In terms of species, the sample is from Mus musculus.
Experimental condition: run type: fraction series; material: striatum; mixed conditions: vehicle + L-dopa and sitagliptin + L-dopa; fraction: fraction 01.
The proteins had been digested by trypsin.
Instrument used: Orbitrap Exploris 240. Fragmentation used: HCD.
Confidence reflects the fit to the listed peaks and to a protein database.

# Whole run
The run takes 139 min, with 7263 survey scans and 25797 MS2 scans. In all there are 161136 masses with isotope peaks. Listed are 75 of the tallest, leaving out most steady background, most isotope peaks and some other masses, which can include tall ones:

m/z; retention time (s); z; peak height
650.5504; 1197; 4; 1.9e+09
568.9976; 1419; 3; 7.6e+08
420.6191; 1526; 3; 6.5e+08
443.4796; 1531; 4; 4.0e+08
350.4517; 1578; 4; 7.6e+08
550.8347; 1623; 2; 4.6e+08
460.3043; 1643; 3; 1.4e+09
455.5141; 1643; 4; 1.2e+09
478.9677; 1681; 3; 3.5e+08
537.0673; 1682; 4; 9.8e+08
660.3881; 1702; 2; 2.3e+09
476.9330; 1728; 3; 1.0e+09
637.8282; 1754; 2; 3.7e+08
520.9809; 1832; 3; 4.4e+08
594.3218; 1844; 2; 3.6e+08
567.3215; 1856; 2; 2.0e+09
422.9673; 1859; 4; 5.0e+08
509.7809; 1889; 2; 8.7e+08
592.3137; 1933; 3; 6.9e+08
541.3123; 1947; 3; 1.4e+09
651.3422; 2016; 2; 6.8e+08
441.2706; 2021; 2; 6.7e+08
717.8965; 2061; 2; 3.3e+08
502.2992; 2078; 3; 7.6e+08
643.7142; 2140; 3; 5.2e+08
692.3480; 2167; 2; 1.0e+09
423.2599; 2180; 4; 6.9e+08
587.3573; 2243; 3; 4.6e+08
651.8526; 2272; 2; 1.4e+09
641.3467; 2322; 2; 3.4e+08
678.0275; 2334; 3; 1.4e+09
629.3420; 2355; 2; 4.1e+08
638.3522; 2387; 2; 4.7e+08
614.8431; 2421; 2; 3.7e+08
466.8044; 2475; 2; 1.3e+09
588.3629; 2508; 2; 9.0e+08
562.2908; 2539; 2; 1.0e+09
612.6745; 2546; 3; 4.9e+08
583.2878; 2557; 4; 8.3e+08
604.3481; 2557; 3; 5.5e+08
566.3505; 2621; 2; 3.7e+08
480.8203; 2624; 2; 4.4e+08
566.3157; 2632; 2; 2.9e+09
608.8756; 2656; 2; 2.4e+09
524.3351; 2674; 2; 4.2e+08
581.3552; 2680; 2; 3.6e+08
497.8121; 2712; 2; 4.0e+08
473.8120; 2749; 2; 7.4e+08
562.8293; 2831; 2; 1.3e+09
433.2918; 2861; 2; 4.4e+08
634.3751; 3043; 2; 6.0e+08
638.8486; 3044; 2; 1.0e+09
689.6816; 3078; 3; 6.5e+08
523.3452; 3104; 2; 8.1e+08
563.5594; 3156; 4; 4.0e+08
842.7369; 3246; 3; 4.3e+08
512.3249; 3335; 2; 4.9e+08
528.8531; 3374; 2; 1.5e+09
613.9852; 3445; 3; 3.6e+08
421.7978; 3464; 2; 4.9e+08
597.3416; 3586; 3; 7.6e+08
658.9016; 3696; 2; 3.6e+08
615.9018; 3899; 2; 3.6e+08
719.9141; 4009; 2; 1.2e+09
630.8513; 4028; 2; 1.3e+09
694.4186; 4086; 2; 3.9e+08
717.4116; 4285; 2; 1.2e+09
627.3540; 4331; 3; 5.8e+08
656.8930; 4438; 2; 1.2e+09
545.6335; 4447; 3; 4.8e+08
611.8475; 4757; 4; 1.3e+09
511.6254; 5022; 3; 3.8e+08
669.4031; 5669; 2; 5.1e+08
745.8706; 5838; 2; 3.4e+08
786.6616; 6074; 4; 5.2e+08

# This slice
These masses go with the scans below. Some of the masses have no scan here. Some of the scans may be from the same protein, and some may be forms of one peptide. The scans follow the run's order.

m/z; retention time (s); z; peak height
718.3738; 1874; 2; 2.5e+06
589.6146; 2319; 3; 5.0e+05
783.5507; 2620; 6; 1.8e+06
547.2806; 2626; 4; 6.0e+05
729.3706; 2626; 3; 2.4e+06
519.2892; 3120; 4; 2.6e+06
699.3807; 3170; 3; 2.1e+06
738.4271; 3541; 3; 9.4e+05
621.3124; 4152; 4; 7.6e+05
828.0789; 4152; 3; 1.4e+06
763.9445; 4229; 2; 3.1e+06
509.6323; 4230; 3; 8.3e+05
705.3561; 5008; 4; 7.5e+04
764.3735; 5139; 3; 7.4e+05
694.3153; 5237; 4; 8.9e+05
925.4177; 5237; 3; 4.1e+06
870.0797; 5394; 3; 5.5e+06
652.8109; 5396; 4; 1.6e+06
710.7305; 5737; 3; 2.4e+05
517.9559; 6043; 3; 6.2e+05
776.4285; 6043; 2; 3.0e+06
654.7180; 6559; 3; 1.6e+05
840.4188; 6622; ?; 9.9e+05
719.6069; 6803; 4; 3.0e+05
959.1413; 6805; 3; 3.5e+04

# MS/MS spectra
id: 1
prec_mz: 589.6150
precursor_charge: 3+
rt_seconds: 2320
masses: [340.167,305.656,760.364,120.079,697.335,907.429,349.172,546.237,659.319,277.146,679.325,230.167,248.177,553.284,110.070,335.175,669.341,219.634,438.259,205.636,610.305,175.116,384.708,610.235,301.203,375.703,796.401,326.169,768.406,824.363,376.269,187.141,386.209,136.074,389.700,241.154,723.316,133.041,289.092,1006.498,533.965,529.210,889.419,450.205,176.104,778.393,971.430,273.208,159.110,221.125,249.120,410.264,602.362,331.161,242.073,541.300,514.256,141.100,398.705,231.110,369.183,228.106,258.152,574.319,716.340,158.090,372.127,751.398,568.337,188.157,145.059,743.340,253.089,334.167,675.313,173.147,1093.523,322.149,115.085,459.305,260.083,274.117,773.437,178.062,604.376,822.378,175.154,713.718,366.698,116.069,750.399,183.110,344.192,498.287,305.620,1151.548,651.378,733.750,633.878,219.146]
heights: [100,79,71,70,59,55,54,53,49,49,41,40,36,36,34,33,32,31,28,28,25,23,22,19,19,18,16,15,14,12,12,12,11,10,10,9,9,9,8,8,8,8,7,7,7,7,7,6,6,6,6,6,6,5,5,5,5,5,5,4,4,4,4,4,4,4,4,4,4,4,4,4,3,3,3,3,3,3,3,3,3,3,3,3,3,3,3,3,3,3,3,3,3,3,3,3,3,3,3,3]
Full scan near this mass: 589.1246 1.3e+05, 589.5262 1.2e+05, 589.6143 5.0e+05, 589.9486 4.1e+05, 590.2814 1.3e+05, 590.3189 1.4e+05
Top hit: (+229.16)-AHDGSVFTLC(+57.02)QM(+15.99)R (99%)
Protein: Echinoderm microtubule-associated protein-like 4 (Eml4, Q3UMY5)
Assigned peaks: 110.070 is Imm-H; 120.079 is Imm-F; 133.041 is Imm-C(cam); 145.059 is int GS; 158.090 is y1-NH3; 175.116 is y1; 219.634 is b2++; 221.125 is int FT-CO; 230.167 is cleaved tag; 231.110 is int FT-H2O; 242.073 is int DGS-H2O; 249.120 is int FT; 253.089 is int HD; 258.152 is y2-CH4SO; 260.083 is int DGS; 273.208 is a1; 274.117 is int LC(+57.02); 277.146 is b3++; 289.092 is int C(+57.02)Q; 301.203 is b1; 305.620 is y4++; 305.656 is b4++; 322.149 is y2; 340.167 is b5-H2O++; 349.172 is b5++; 386.209 is y3-CH4SO; 389.700 is b6-H2O++; 398.705 is b6++; 410.264 is a2; 438.259 is b2; 450.205 is y3; 546.237 is y4-CH4SO; 553.284 is b3; 610.235 is y4; 610.305 is b4; 659.319 is b10++; 669.341 is a5; 679.325 is b5-H2O; 697.335 is b5; 723.316 is y5; 760.364 is y6-CH4SO; 768.406 is a6; 778.393 is b6-H2O; 796.401 is b6; 824.363 is y6; 907.429 is y7-CH4SO; 971.430 is y7; 1006.498 is y8-CH4SO; 1093.523 is y9-CH4SO

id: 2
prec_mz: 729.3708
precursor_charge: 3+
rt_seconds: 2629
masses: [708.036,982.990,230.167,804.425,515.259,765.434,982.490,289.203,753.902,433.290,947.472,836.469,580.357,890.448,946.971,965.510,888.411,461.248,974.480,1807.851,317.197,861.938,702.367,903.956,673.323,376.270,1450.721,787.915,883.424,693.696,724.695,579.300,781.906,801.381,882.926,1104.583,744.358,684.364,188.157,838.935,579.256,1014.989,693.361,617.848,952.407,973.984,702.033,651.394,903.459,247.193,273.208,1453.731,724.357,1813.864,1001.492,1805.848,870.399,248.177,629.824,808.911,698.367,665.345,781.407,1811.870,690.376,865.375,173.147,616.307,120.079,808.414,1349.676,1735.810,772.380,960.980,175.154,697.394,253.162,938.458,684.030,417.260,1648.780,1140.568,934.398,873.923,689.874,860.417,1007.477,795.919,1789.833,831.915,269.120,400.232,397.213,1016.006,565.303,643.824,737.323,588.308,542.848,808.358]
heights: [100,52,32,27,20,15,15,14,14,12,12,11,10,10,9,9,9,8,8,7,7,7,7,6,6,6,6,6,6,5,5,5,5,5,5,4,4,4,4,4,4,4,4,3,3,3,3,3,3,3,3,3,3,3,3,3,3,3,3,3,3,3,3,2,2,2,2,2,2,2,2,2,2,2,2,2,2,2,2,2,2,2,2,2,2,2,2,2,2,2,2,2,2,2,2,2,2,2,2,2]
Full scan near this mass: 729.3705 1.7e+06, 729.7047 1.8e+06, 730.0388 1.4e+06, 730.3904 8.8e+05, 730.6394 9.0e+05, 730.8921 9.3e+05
Top hit: (+229.16)-SM(+15.99)DTGAGSIREAGGAFGK(+229.16) (99%)
Protein: ATPase inhibitor, mitochondrial (Atp5if1, O35143)
Assigned peaks: 120.079 is Imm-F; 230.167 is cleaved tag; 289.203 is a1; 317.197 is b1; 376.270 is y1; 400.232 is b2-CH4SO; 433.290 is y2; 515.259 is b3-CH4SO; 579.256 is b3; 580.357 is y3; 616.307 is b4-CH4SO; 617.848 is y10++; 651.394 is y4; 673.323 is b5-CH4SO; 689.874 is y12++; 690.376 is y12++ isotope; 708.036 is precursor-CH4SO+++; 737.323 is b5; 744.358 is b6-CH4SO; 753.902 is y14++; 765.434 is y6; 795.919 is y15-NH3++; 801.381 is b7-CH4SO; 804.425 is y15++; 808.358 is b6; 836.469 is y7; 861.938 is y16++; 865.375 is b7; 888.411 is b8-CH4SO; 934.398 is b8-H2O; 952.407 is b8; 965.510 is y8; 1001.492 is b9-CH4SO; 1104.583 is y9-NH3; 1735.810 is b16-H2O

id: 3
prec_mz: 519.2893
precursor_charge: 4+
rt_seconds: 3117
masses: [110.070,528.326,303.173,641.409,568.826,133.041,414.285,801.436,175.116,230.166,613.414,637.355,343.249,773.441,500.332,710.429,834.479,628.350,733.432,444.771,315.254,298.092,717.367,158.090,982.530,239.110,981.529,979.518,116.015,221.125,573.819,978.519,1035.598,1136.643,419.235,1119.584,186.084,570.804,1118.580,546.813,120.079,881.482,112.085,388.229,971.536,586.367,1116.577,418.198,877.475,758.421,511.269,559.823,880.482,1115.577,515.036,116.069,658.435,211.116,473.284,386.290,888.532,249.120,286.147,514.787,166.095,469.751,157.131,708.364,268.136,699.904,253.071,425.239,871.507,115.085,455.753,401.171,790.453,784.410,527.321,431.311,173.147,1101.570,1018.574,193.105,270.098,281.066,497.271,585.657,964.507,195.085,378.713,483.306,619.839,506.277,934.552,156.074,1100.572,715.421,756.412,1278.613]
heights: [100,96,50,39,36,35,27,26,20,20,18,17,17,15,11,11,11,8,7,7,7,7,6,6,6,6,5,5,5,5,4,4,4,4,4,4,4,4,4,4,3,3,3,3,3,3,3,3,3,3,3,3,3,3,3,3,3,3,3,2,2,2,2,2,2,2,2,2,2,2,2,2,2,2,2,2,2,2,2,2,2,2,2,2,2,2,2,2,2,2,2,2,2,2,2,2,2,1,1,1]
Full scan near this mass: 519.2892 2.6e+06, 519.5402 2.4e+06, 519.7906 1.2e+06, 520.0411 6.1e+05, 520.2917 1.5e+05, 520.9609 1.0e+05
Top hit: (+229.16)-IANLC(+57.02)HTFIK(+229.16)DGAR (99%)
Protein: Translation initiation factor eIF2B subunit alpha (Eif2b1, Q99LC8)
Assigned peaks: 110.070 is Imm-H; 112.085 is Imm-R-NH3; 120.079 is Imm-F; 133.041 is Imm-C(cam); 158.090 is y1-NH3; 175.116 is y1; 186.084 is int AN; 211.116 is int HT-CO; 221.125 is int TF-CO; 230.166 is cleaved tag; 239.110 is int HT; 249.120 is int TF; 270.098 is int C(+57.02)H-CO; 286.147 is y3-NH3; 298.092 is int C(+57.02)H; 303.173 is y3; 315.254 is a1; 343.249 is b1; 386.290 is a2; 388.229 is y5++; 401.171 is y4-NH3; 414.285 is b2; 418.198 is y4; 425.239 is y9+++; 444.771 is y6++; 469.751 is b6++; 473.284 is int K(+229.16)D; 500.332 is a3; 511.269 is b7-H2O++; 514.787 is precursor-H2O++++; 515.036 is precursor-NH3++++; 528.326 is b3; 559.823 is y8-H2O++; 568.826 is y8++; 586.367 is int IK(+229.16)D; 613.414 is a4; 628.350 is y9-H2O++; 637.355 is y9++; 641.409 is b4; 708.364 is y10-H2O++; 717.367 is y10++; 733.432 is int FIK(+229.16)D; 758.421 is y5-NH3; 773.441 is a5; 784.410 is b5-NH3; 801.436 is b5; 871.507 is y6-NH3; 877.475 is b11-H2O++; 888.532 is y6; 1018.574 is y7-NH3; 1035.598 is y7; 1136.643 is y8

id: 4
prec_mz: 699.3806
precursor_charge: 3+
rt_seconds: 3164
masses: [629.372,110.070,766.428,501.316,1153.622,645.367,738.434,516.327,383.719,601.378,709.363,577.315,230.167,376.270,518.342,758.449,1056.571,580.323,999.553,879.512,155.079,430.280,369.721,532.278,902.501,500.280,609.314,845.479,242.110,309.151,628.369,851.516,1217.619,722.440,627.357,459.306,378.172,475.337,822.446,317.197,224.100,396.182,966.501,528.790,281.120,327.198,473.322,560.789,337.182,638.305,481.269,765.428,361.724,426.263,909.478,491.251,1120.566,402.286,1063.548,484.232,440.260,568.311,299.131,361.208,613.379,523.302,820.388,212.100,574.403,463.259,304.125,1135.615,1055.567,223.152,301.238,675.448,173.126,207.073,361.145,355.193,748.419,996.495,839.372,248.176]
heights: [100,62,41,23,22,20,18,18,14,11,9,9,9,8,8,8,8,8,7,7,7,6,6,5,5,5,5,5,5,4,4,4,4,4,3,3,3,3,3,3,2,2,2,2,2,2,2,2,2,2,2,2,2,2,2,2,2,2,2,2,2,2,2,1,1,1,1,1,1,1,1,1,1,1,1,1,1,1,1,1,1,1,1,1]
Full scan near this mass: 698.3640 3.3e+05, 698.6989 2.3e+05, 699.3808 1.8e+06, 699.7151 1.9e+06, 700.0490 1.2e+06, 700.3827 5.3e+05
Top hit: (+229.16)-SLAQHIPGPGSIEGM(+15.99)K(+229.16) (99%)
Protein: Syntaxin-binding protein 5-like (Stxbp5l, Q5DQR4)
Assigned peaks: 110.070 is Imm-H; 155.079 is int PG; 212.100 is int GPG; 224.100 is int PGS-H2O; 230.167 is cleaved tag; 242.110 is int PGS; 299.131 is int GPGS; 309.151 is int PGPG; 317.197 is b1; 355.193 is int PGSI; 376.270 is y1; 383.719 is b5++; 396.182 is int PGPGS; 402.286 is a2; 430.280 is b2; 440.260 is b6++; 459.306 is y2-CH4SO; 473.322 is a3; 484.232 is int PGSIE; 500.280 is y8-CH4SO++; 501.316 is b3; 516.327 is y3-CH4SO; 523.302 is y2; 528.790 is y9-CH4SO++; 532.278 is y8++; 560.789 is y9++; 577.315 is y10-CH4SO++; 580.323 is y3; 601.378 is a4; 609.314 is y10++; 629.372 is b4; 645.367 is y4-CH4SO; 709.363 is y4; 738.434 is a5; 748.419 is b5-H2O; 758.449 is y5-CH4SO; 766.428 is b5; 822.446 is y5; 845.479 is y6-CH4SO; 851.516 is a6; 879.512 is b6; 902.501 is y7-CH4SO; 909.478 is y6; 966.501 is y7; 999.553 is y8-CH4SO; 1056.571 is y9-CH4SO; 1063.548 is y8; 1120.566 is y9; 1153.622 is y10-CH4SO; 1217.619 is y10

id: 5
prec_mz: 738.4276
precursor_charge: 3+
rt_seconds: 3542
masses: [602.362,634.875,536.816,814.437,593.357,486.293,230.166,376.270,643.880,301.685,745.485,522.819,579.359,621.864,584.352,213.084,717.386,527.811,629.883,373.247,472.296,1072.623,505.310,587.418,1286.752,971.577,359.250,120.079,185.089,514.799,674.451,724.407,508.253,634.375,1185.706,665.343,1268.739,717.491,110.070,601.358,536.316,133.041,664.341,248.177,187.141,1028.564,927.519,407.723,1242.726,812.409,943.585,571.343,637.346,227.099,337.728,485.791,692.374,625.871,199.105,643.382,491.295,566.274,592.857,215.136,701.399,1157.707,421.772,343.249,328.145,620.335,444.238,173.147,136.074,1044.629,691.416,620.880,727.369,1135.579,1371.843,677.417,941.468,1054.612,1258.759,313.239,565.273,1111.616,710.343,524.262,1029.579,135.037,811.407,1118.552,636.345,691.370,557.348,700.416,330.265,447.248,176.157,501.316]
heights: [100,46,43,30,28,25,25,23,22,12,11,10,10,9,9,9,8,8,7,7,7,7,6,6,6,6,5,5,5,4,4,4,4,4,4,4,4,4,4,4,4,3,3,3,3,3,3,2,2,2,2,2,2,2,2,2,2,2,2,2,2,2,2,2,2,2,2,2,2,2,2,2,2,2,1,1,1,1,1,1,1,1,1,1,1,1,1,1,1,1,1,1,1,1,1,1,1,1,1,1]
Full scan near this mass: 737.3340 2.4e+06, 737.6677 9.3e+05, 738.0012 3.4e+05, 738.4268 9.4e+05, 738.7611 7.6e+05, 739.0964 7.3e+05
Top hit: (+229.16)-K(+229.16)SAPETLTLPDPEK(+229.16) (99%)
Protein: Cytoplasmic phosphatidylinositol transfer protein 1 (Pitpnc1, Q8K4R4)
Assigned peaks: 185.089 is int PD-CO; 187.141 is int TL-CO; 199.105 is int PE-CO; 213.084 is int PD; 215.136 is int TL; 227.099 is int PE; 230.166 is cleaved tag; 301.685 is y3++; 328.145 is int PET; 337.728 is b2++; 373.247 is b3++; 376.270 is y1; 407.723 is y5++; 421.772 is b4++; 486.293 is b5++; 505.310 is y2; 527.811 is b6-H2O++; 536.816 is b6++; 584.352 is y3-H2O; 587.418 is b1; 593.357 is b7++; 602.362 is y3; 634.875 is b8-H2O++; 643.880 is b8++; 674.451 is b2; 691.416 is b9-H2O++; 700.416 is b9++; 717.386 is y4; 717.491 is a3; 745.485 is b3; 814.437 is y5; 927.519 is y6; 943.585 is a5; 971.577 is b5; 1028.564 is y7; 1044.629 is a6; 1054.612 is b6-H2O; 1072.623 is b6; 1157.707 is a7; 1185.706 is b7; 1258.759 is a8; 1268.739 is b8-H2O; 1286.752 is b8

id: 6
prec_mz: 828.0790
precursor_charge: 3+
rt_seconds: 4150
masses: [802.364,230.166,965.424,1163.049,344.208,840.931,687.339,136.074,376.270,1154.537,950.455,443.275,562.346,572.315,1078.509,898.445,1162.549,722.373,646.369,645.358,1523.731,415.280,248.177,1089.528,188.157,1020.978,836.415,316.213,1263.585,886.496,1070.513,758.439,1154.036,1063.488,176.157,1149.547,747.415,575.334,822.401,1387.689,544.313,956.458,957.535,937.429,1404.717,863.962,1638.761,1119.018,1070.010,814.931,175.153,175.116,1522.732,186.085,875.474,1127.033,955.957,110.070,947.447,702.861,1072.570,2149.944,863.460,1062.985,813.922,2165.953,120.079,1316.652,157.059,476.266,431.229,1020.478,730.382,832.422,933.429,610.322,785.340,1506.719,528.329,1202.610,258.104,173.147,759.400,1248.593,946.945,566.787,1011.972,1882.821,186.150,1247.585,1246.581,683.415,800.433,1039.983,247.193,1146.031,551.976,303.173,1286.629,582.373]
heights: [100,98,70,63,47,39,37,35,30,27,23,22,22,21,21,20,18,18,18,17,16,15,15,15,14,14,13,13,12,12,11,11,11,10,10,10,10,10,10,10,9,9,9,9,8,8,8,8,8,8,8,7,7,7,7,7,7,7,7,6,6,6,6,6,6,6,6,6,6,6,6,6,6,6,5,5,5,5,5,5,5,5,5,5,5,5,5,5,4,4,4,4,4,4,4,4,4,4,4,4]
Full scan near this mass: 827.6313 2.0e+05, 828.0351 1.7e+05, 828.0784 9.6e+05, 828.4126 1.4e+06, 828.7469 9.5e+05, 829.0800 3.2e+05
Top hit: (+229.16)-NVEDDYIANLRNNC(+57.02)WK(+229.16) (99%)
Protein: DnaJ homolog subfamily B member 12 (Dnajb12, Q9QYI4)
Assigned peaks: 136.074 is Imm-Y; 186.085 is int AN; 230.166 is cleaved tag; 316.213 is a1; 344.208 is b1; 376.270 is y1; 415.280 is a2; 443.275 is b2; 562.346 is y2; 572.315 is b3; 610.322 is y7++; 687.339 is b4; 702.861 is y9++; 722.373 is y3; 759.400 is y10++; 785.340 is b5-NH3; 802.364 is b5; 822.401 is precursor-NH3+++; 832.422 is y11-NH3++; 836.415 is y4; 840.931 is y11++; 898.445 is y12++; 933.429 is y5-NH3; 937.429 is a6; 946.945 is y13-H2O++; 947.447 is y13-NH3++; 950.455 is y5; 955.957 is y13++; 956.458 is y13++ isotope; 965.424 is b6; 1011.972 is y14-NH3++; 1020.478 is y14++; 1070.010 is y15++; 1070.513 is y15++ isotope; 1078.509 is b7; 1089.528 is y6-NH3; 1149.547 is b8; 1202.610 is y7-NH3; 1263.585 is b9; 1316.652 is y8-NH3; 1387.689 is y9-NH3; 1404.717 is y9

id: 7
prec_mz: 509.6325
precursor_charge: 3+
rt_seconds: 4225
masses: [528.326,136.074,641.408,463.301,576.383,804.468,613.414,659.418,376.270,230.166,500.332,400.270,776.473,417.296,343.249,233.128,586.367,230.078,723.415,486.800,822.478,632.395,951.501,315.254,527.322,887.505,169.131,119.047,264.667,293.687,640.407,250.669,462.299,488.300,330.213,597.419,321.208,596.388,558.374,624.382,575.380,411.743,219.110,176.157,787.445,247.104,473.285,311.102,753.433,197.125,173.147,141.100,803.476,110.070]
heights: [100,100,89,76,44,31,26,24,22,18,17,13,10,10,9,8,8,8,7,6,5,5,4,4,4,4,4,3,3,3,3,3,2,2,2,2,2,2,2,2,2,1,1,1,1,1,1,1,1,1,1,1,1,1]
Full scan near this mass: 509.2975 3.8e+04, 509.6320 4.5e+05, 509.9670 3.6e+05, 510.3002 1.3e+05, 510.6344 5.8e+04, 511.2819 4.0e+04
Top hit: (+229.16)-IGQLYM(+15.99)ISK(+229.16) (99%)
Protein: Cytoplasmic phosphatidylinositol transfer protein 1 (Pitpnc1, Q8K4R4)
Assigned peaks: 136.074 is Imm-Y; 230.166 is cleaved tag; 311.102 is int YM(+15.99); 315.254 is a1; 343.249 is b1; 376.270 is y1; 400.270 is b2; 463.301 is y2; 488.300 is precursor-CH4SO+++; 500.332 is a3; 528.326 is b3; 558.374 is y3-H2O; 576.383 is y3; 613.414 is a4; 624.382 is b4-NH3; 641.408 is b4; 659.418 is y4-CH4SO; 723.415 is y4; 776.473 is a5; 787.445 is b5-NH3; 804.468 is b5; 822.478 is y5-CH4SO; 887.505 is b6-CH4SO; 951.501 is b6

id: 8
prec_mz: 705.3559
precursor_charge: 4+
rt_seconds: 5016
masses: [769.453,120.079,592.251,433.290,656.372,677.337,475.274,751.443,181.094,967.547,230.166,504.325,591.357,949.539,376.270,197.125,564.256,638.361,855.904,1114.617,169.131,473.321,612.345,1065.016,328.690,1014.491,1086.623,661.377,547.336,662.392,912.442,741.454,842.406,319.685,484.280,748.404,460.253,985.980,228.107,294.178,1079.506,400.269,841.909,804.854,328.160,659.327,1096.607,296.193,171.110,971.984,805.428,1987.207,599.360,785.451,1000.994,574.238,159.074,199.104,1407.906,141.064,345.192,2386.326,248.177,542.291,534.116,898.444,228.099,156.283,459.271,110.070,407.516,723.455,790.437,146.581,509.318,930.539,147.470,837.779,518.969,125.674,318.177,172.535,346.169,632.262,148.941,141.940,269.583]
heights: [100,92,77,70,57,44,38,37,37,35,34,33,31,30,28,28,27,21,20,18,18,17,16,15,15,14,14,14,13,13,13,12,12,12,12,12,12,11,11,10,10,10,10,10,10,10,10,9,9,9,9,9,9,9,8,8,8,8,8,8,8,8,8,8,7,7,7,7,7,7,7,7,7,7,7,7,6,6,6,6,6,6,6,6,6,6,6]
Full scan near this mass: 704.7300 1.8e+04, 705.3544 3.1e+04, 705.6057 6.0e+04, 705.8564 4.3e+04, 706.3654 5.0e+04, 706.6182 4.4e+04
Top hit: (+229.16)-GLFGGSGQTFDREELFGEASAGK(+229.16) (99%)
Protein: Syntaxin-binding protein 5-like (Stxbp5l, Q5DQR4)
Assigned peaks: 120.079 is Imm-F; 230.166 is cleaved tag; 318.177 is int LFG; 376.270 is y1; 400.269 is b2; 433.290 is y2; 504.325 is y3; 547.336 is b3; 591.357 is y4; 661.377 is b5; 662.392 is y5; 748.404 is b6; 805.428 is b7; 855.904 is b14++; 912.442 is b15++; 985.980 is b16++; 1014.491 is b17++

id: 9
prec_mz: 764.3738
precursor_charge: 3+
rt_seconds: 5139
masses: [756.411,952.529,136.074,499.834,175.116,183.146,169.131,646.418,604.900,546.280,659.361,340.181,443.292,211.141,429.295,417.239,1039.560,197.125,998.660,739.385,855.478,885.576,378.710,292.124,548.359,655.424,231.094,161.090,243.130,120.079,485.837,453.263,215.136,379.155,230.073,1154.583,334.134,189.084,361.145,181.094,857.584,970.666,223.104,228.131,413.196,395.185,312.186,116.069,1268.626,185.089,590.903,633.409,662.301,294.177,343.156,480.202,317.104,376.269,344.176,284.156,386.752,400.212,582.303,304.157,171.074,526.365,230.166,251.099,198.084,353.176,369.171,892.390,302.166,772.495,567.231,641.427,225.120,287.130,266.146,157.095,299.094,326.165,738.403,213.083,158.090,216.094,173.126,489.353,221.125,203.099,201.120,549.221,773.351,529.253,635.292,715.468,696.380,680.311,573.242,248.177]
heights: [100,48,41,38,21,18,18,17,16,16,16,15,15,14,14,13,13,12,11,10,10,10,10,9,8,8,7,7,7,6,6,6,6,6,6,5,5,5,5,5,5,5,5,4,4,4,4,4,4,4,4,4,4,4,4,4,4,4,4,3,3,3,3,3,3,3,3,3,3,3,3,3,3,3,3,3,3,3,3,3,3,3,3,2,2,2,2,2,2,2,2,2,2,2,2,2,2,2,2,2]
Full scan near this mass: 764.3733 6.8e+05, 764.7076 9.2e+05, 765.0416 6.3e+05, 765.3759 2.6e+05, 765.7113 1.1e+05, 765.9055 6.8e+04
Top hit: TSYQSLTELNDSPVPLELER (99%)
Protein: Syntaxin-binding protein 5-like (Stxbp5l, Q5DQR4)
Assigned peaks: 136.074 is Imm-Y; 157.095 is int SP-CO; 158.090 is y1-NH3; 161.090 is a2; 169.131 is int PV-CO; 171.074 is b2-H2O; 173.126 is int SL-CO; 175.116 is y1; 183.146 is int PL-CO; 185.089 is int SP; 189.084 is b2; 197.125 is int PV; 198.084 is int QS-H2O; 201.120 is int SL; 203.099 is int TE-CO; 211.141 is int PL; 213.083 is int TE-H2O; 215.136 is int LT; 216.094 is int QS; 223.104 is int SY-CO; 225.120 is int EL-H2O; 228.131 is int LN; 230.073 is int ND; 231.094 is int TE; 243.130 is int EL; 251.099 is int SY; 266.146 is int SPV-H2O; 284.156 is int SPV; 287.130 is y2-NH3; 292.124 is int YQ; 294.177 is int PVP; 299.094 is int NDS-H2O; 302.166 is int SLT; 304.157 is y2; 317.104 is int NDS; 326.165 is int LTE-H2O; 334.134 is b3-H2O; 340.181 is int PLE; 343.156 is int LND; 344.176 is int LTE; 361.145 is int SYQ-H2O; 378.710 is y6++; 379.155 is int SYQ; 400.212 is y3-NH3; 417.239 is y3; 453.263 is int PLEL; 480.202 is b4; 529.253 is y4-NH3; 546.280 is y4; 549.221 is b5-H2O; 567.231 is b5; 582.303 is int PLELE; 659.361 is y5; 662.301 is b6-H2O; 680.311 is b6; 738.403 is y6-H2O; 739.385 is y6-NH3; 756.411 is y6; 855.478 is y7; 892.390 is b8-H2O; 952.529 is y8; 1039.560 is y9; 1154.583 is y10; 1268.626 is y11

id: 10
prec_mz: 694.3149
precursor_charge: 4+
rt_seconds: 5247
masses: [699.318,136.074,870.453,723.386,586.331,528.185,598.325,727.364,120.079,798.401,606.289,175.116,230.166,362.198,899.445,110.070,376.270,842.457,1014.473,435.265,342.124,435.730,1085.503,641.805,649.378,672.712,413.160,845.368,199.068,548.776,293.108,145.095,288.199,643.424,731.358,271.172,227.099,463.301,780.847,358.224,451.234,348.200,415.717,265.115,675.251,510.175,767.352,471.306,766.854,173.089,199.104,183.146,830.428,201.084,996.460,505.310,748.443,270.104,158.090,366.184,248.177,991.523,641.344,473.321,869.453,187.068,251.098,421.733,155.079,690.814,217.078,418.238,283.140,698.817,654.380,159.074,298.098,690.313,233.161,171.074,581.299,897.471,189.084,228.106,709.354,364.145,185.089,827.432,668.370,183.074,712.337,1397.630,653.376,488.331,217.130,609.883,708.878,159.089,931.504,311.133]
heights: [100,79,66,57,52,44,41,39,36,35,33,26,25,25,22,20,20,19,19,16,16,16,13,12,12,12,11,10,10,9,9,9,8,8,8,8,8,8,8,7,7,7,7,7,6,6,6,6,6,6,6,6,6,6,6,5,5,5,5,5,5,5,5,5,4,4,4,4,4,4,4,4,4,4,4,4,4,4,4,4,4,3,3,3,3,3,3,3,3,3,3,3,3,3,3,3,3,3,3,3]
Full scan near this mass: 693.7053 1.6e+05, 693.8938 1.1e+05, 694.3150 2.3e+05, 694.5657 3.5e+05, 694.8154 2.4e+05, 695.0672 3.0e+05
Top hit: (+229.16)-QIDHFPEDADYEADTAEYFLR (99%)
Protein: Voltage-dependent calcium channel gamma-2 subunit (Cacng2, O88602)
Assigned peaks: 110.070 is Imm-H; 120.079 is Imm-F; 136.074 is Imm-Y; 145.095 is int TA-CO; 155.079 is int TA-H2O; 158.090 is y1-NH3; 159.074 is int DA-CO; 173.089 is int TA; 175.116 is y1; 183.074 is int EA-H2O; 187.068 is int DA; 189.084 is int DT-CO; 199.068 is int DT-H2O; 199.104 is int PE-CO; 201.084 is int EA; 217.078 is int DT; 227.099 is int PE; 230.166 is cleaved tag; 265.115 is int YE-CO; 271.172 is y2-NH3; 283.140 is int YF-CO; 288.199 is y2; 293.108 is int YE; 311.133 is int YF; 342.124 is int PED; 358.224 is b1; 362.198 is b4++; 364.145 is int YEA; 413.160 is int PEDA; 418.238 is y3-NH3; 435.265 is y3; 435.730 is b5++; 471.306 is b2; 528.185 is int PEDAD; 548.776 is b7++; 581.299 is y4-NH3; 586.331 is b3; 598.325 is y4; 606.289 is b8++; 641.805 is b9++; 690.313 is b10-H2O++; 690.814 is b10-H2O++ isotope; 699.318 is b10++; 709.354 is y5-H2O; 723.386 is b4; 727.364 is y5; 780.847 is b11++; 798.401 is y6; 842.457 is a5; 845.368 is b12++; 870.453 is b5; 899.445 is y7; 996.460 is y8-H2O; 1014.473 is y8; 1085.503 is y9; 1397.630 is b10

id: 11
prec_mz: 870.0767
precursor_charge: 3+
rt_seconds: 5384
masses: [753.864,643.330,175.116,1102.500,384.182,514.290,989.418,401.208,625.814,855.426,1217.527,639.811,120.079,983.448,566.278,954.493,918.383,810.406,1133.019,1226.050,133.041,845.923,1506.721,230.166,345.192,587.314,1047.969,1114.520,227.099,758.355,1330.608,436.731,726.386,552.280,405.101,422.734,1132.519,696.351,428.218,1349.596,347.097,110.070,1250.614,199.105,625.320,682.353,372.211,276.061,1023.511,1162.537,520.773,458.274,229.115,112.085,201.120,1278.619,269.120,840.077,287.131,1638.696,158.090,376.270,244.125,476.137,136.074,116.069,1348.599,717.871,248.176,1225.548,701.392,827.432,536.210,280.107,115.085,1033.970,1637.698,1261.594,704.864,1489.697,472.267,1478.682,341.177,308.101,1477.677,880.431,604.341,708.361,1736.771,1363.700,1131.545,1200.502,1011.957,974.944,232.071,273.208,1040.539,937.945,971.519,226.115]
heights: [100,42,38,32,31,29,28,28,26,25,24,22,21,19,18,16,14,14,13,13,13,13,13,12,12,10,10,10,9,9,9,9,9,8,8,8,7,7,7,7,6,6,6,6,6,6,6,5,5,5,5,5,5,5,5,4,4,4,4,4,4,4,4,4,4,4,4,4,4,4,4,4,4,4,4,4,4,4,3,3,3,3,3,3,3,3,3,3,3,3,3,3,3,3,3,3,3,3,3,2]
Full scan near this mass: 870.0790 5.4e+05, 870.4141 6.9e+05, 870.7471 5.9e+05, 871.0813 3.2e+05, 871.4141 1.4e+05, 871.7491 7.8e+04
Top hit: (+229.16)-DLEREVC(+57.02)FIDIAC(+57.02)DEIPER (99%)
Protein: Cytoplasmic phosphatidylinositol transfer protein 1 (Pitpnc1, Q8K4R4)
Assigned peaks: 112.085 is Imm-R-NH3; 120.079 is Imm-F; 133.041 is Imm-C(cam); 158.090 is y1-NH3; 175.116 is y1; 199.105 is int PE-CO; 201.120 is int EV-CO; 227.099 is int PE; 229.115 is int EV; 230.166 is cleaved tag; 232.071 is int AC(+57.02); 276.061 is int C(+57.02)D; 280.107 is int C(+57.02)F-CO; 287.131 is y2-NH3; 308.101 is int C(+57.02)F; 345.192 is b1; 347.097 is int AC(+57.02)D; 372.211 is b4++; 384.182 is y3-NH3; 401.208 is y3; 405.101 is int C(+57.02)DE; 428.218 is b5-NH3++; 436.731 is b5++; 458.274 is b2; 476.137 is int AC(+57.02)DE; 514.290 is y4; 536.210 is int EVC(+57.02)F; 566.278 is b7++; 587.314 is b3; 625.320 is y5-H2O; 639.811 is b8++; 643.330 is y5; 696.351 is b9++; 726.386 is b4-NH3; 753.864 is b10++; 758.355 is y6; 810.406 is b11++; 845.923 is b12++; 855.426 is b5-NH3; 918.383 is y7; 954.493 is b6-NH3; 971.519 is b6; 974.944 is b14-NH3++; 983.448 is b14++; 989.418 is y8; 1047.969 is b15++; 1102.500 is y9; 1114.520 is b7-NH3; 1131.545 is b7; 1132.519 is y18++; 1133.019 is y18++ isotope; 1200.502 is y10-NH3; 1217.527 is y10; 1250.614 is a8; 1261.594 is b8-NH3; 1278.619 is b8; 1330.608 is y11; 1477.677 is y12; 1478.682 is y12 isotope; 1489.697 is b10-NH3; 1506.721 is b10; 1637.698 is y13; 1638.696 is y13 isotope; 1736.771 is y14

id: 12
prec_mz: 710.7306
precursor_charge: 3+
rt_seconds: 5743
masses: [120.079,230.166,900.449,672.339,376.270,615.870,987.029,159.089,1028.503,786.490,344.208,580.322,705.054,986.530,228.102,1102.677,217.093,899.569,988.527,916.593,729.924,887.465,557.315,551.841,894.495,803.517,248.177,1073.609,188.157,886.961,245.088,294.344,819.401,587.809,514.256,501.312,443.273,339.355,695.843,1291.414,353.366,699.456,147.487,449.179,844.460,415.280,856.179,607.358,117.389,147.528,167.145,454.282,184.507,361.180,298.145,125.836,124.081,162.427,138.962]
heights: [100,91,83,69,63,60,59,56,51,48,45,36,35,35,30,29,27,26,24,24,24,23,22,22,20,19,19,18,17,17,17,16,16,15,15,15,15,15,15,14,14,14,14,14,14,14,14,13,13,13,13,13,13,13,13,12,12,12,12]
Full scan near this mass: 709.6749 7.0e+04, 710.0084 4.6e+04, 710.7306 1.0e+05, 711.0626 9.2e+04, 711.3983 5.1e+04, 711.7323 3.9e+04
Top hit: (+229.16)-NVNDLN(+0.98)QWLSALRK(+229.16) (99%)
Protein: RasGAP-activating-like protein 1 (Rasal1, Q9Z268)
Assigned peaks: 159.089 is Imm-W; 230.166 is cleaved tag; 344.208 is b1; 376.270 is y1; 415.280 is a2; 443.273 is b2; 551.841 is y7++; 557.315 is b3; 607.358 is y8-NH3++; 615.870 is y8++; 672.339 is b4; 699.456 is y4-NH3; 705.054 is precursor-NH3+++; 729.924 is y10++; 786.490 is y5-NH3; 803.517 is y5; 844.460 is y12++; 899.569 is y6-NH3; 900.449 is b6; 916.593 is y6; 1028.503 is b7; 1102.677 is y7

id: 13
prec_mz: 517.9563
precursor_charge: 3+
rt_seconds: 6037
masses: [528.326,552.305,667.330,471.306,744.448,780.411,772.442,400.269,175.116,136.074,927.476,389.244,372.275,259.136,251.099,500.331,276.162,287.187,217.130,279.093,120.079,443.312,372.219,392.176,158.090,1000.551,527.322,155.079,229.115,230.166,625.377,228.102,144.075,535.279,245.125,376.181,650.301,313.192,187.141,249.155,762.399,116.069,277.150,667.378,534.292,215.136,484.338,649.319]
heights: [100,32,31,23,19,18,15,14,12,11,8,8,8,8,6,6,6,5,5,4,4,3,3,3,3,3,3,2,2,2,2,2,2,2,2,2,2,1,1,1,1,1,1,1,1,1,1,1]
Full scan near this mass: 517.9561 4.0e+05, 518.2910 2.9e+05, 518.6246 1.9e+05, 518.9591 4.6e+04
Top hit: (+229.16)-GLAGPFLDYLTR (99%)
Protein: RasGAP-activating-like protein 1 (Rasal1, Q9Z268)
Assigned peaks: 120.079 is Imm-F; 136.074 is Imm-Y; 155.079 is int GP; 158.090 is y1-NH3; 175.116 is y1; 187.141 is int LT-CO; 215.136 is int LT; 217.130 is int PF-CO; 229.115 is int LD; 230.166 is cleaved tag; 245.125 is int PF; 249.155 is int YL-CO; 251.099 is int DY-CO; 259.136 is y2-NH3; 276.162 is y2; 277.150 is int YL; 279.093 is int DY; 287.187 is b1; 372.219 is y3-NH3; 372.275 is a2; 376.181 is int FLD; 389.244 is y3; 392.176 is int LDY; 400.269 is b2; 443.312 is a3; 471.306 is b3; 500.331 is a4; 528.326 is b4; 534.292 is y4-H2O; 535.279 is y4-NH3; 552.305 is y4; 625.377 is b5; 649.319 is y5-H2O; 650.301 is y5-NH3; 667.330 is y5; 744.448 is a6; 762.399 is y6-H2O; 772.442 is b6; 780.411 is y6; 927.476 is y7; 1000.551 is b8

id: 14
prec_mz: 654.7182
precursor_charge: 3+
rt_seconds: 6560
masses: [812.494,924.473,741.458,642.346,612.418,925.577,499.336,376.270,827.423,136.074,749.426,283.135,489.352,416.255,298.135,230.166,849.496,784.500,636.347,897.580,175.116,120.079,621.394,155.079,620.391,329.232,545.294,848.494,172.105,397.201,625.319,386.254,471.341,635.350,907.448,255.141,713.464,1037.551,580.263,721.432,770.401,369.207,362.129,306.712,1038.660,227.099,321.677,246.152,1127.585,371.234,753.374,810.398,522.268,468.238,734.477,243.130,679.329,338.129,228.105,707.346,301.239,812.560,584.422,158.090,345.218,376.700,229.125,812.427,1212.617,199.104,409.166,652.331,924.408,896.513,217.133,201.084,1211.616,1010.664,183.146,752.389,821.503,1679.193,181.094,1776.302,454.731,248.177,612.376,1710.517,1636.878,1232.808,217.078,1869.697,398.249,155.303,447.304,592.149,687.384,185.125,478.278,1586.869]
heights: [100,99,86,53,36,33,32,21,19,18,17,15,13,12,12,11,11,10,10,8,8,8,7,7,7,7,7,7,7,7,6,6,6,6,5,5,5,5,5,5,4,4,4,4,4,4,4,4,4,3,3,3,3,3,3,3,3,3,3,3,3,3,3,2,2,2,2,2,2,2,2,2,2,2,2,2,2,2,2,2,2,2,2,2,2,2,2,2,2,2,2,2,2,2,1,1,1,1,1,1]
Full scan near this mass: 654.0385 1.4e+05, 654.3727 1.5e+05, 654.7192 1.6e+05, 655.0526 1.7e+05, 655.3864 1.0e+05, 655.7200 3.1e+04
Top hit: (+229.16)-VGLLEALLPGQPEAVAR (99%)
Protein: Glutathione synthetase (Gss, P51855)
Assigned peaks: 155.079 is int PG; 158.090 is y1-NH3; 175.116 is y1; 185.125 is int AL; 199.104 is int PE-CO; 201.084 is int EA; 227.099 is int PE; 229.125 is y2-NH3; 230.166 is cleaved tag; 243.130 is int LE; 246.152 is y2; 283.135 is int PGQ; 298.135 is int PEA; 301.239 is a1; 321.677 is y6++; 329.232 is b1; 345.218 is y3; 376.700 is y7-H2O++; 386.254 is b2; 397.201 is int PEAV; 416.255 is y4; 468.238 is int PEAVA; 471.341 is a3; 499.336 is b3; 545.294 is y5; 580.263 is int PGQPEA; 584.422 is a4; 612.418 is b4; 625.319 is y6-NH3; 642.346 is y6; 713.464 is a5; 741.458 is b5; 752.389 is y7-H2O; 753.374 is y7-NH3; 770.401 is y7; 784.500 is a6; 810.398 is y8-NH3; 812.494 is b6; 827.423 is y8; 897.580 is a7; 907.448 is y9-NH3; 924.473 is y9; 925.577 is b7; 1010.664 is a8; 1037.551 is y10; 1038.660 is b8

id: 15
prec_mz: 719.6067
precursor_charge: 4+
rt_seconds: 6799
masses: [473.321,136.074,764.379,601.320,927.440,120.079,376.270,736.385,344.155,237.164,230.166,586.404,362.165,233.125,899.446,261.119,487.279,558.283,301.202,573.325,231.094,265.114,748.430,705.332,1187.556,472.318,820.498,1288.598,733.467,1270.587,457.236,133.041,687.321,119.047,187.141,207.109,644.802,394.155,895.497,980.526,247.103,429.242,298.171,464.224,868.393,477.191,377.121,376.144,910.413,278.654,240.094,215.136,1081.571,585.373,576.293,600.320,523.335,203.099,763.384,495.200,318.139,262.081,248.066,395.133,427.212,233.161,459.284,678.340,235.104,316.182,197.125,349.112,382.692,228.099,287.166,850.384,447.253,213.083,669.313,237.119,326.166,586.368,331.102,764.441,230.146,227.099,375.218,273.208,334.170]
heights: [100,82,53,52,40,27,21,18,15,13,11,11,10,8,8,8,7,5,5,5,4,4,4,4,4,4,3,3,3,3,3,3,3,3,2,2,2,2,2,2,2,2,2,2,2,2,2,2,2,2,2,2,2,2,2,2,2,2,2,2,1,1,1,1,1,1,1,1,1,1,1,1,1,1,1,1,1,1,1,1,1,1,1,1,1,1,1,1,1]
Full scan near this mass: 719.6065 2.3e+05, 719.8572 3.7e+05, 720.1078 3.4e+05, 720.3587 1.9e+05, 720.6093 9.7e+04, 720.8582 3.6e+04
Top hit: (+229.16)-AWNYYPYTITEYTC(+57.02)SFLPK(+229.16) (99%)
Protein: Cytoplasmic phosphatidylinositol transfer protein 1 (Pitpnc1, Q8K4R4)
Assigned peaks: 120.079 is Imm-F; 133.041 is Imm-C(cam); 136.074 is Imm-Y; 187.141 is int TI-CO; 197.125 is int TI-H2O; 203.099 is int TE-CO; 207.109 is int SF-CO; 213.083 is int TE-H2O; 215.136 is int TI; 230.166 is cleaved tag; 231.094 is int TE; 233.125 is int YP-CO; 235.104 is int SF; 237.119 is int YT-CO; 237.164 is y2++; 247.103 is int YT-H2O; 248.066 is int C(+57.02)S; 261.119 is int YP; 262.081 is int TC(+57.02); 265.114 is int YT; 273.208 is a1; 298.171 is int TIT-H2O; 301.202 is b1; 316.182 is int TIT; 331.102 is int TC(+57.02)S-H2O; 344.155 is int PYT-H2O; 349.112 is int TC(+57.02)S; 362.165 is int PYT; 376.144 is int TEY-H2O; 376.270 is y1; 377.121 is int C(+57.02)SF-H2O; 394.155 is int TEY; 395.133 is int C(+57.02)SF; 459.284 is a2; 473.321 is y2; 487.279 is b2; 495.200 is int TEYT; 573.325 is a3; 576.293 is int PYTIT; 586.404 is y3; 601.320 is b3; 678.340 is y9-H2O++; 705.332 is int PYTITE; 733.467 is y4; 736.385 is a4; 764.379 is b4; 820.498 is y5; 899.446 is a5; 910.413 is b5-NH3; 927.440 is b5; 980.526 is y6; 1081.571 is y7; 1187.556 is b7; 1270.587 is b8-H2O; 1288.598 is b8

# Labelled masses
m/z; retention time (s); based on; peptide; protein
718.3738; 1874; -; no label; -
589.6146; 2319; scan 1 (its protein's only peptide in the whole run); (+229.16)-AHDGSVFTLC(+57.02)QM(+15.99)R; Eml4 (rests on one peptide)
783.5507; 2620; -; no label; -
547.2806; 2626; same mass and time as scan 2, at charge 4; (+229.16)-SM(+15.99)DTGAGSIREAGGAFGK(+229.16); Atp5if1
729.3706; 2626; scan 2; (+229.16)-SM(+15.99)DTGAGSIREAGGAFGK(+229.16); Atp5if1
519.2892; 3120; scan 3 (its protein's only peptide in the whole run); (+229.16)-IANLC(+57.02)HTFIK(+229.16)DGAR; Eif2b1 (rests on one peptide)
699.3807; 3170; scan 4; (+229.16)-SLAQHIPGPGSIEGM(+15.99)K(+229.16); Stxbp5l
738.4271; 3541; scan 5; (+229.16)-K(+229.16)SAPETLTLPDPEK(+229.16); Pitpnc1
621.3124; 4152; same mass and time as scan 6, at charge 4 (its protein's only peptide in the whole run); (+229.16)-NVEDDYIANLRNNC(+57.02)WK(+229.16); Dnajb12 (rests on one peptide)
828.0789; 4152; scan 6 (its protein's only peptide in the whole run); (+229.16)-NVEDDYIANLRNNC(+57.02)WK(+229.16); Dnajb12 (rests on one peptide)
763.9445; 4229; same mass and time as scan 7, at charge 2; (+229.16)-IGQLYM(+15.99)ISK(+229.16); Pitpnc1
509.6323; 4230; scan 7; (+229.16)-IGQLYM(+15.99)ISK(+229.16); Pitpnc1
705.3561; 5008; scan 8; (+229.16)-GLFGGSGQTFDREELFGEASAGK(+229.16); Stxbp5l
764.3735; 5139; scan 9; TSYQSLTELNDSPVPLELER; Stxbp5l
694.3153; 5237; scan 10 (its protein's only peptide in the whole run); (+229.16)-QIDHFPEDADYEADTAEYFLR; Cacng2 (rests on one peptide)
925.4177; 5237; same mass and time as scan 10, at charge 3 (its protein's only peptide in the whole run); (+229.16)-QIDHFPEDADYEADTAEYFLR; Cacng2 (rests on one peptide)
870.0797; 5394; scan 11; (+229.16)-DLEREVC(+57.02)FIDIAC(+57.02)DEIPER; Pitpnc1
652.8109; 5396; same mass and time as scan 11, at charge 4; (+229.16)-DLEREVC(+57.02)FIDIAC(+57.02)DEIPER; Pitpnc1
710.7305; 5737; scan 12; (+229.16)-NVNDLN(+0.98)QWLSALRK(+229.16); Rasal1
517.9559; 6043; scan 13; (+229.16)-GLAGPFLDYLTR; Rasal1
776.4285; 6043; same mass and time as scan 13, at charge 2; (+229.16)-GLAGPFLDYLTR; Rasal1
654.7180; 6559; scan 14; (+229.16)-VGLLEALLPGQPEAVAR; Gss
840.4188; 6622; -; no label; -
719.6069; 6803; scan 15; (+229.16)-AWNYYPYTITEYTC(+57.02)SFLPK(+229.16); Pitpnc1
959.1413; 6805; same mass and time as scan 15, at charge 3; (+229.16)-AWNYYPYTITEYTC(+57.02)SFLPK(+229.16); Pitpnc1

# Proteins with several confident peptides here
- Scans 4, 8 and 9: 3 peptides of Syntaxin-binding protein 5-like (Stxbp5l, Q5DQR4). These scans cover residues 723-742, 1084-1106 and 1110-1125 of its 1185 residues.
- Scans 5, 7, 11 and 15: 4 peptides of Cytoplasmic phosphatidylinositol transfer protein 1 (Pitpnc1, Q8K4R4). These scans cover residues 19-27, 86-104, 130-148 and 298-311 of its 332 residues.
- Scans 12 and 13: 2 peptides of RasGAP-activating-like protein 1 (Rasal1, Q9Z268). These scans cover residues 316-327 and 656-669 of its 799 residues.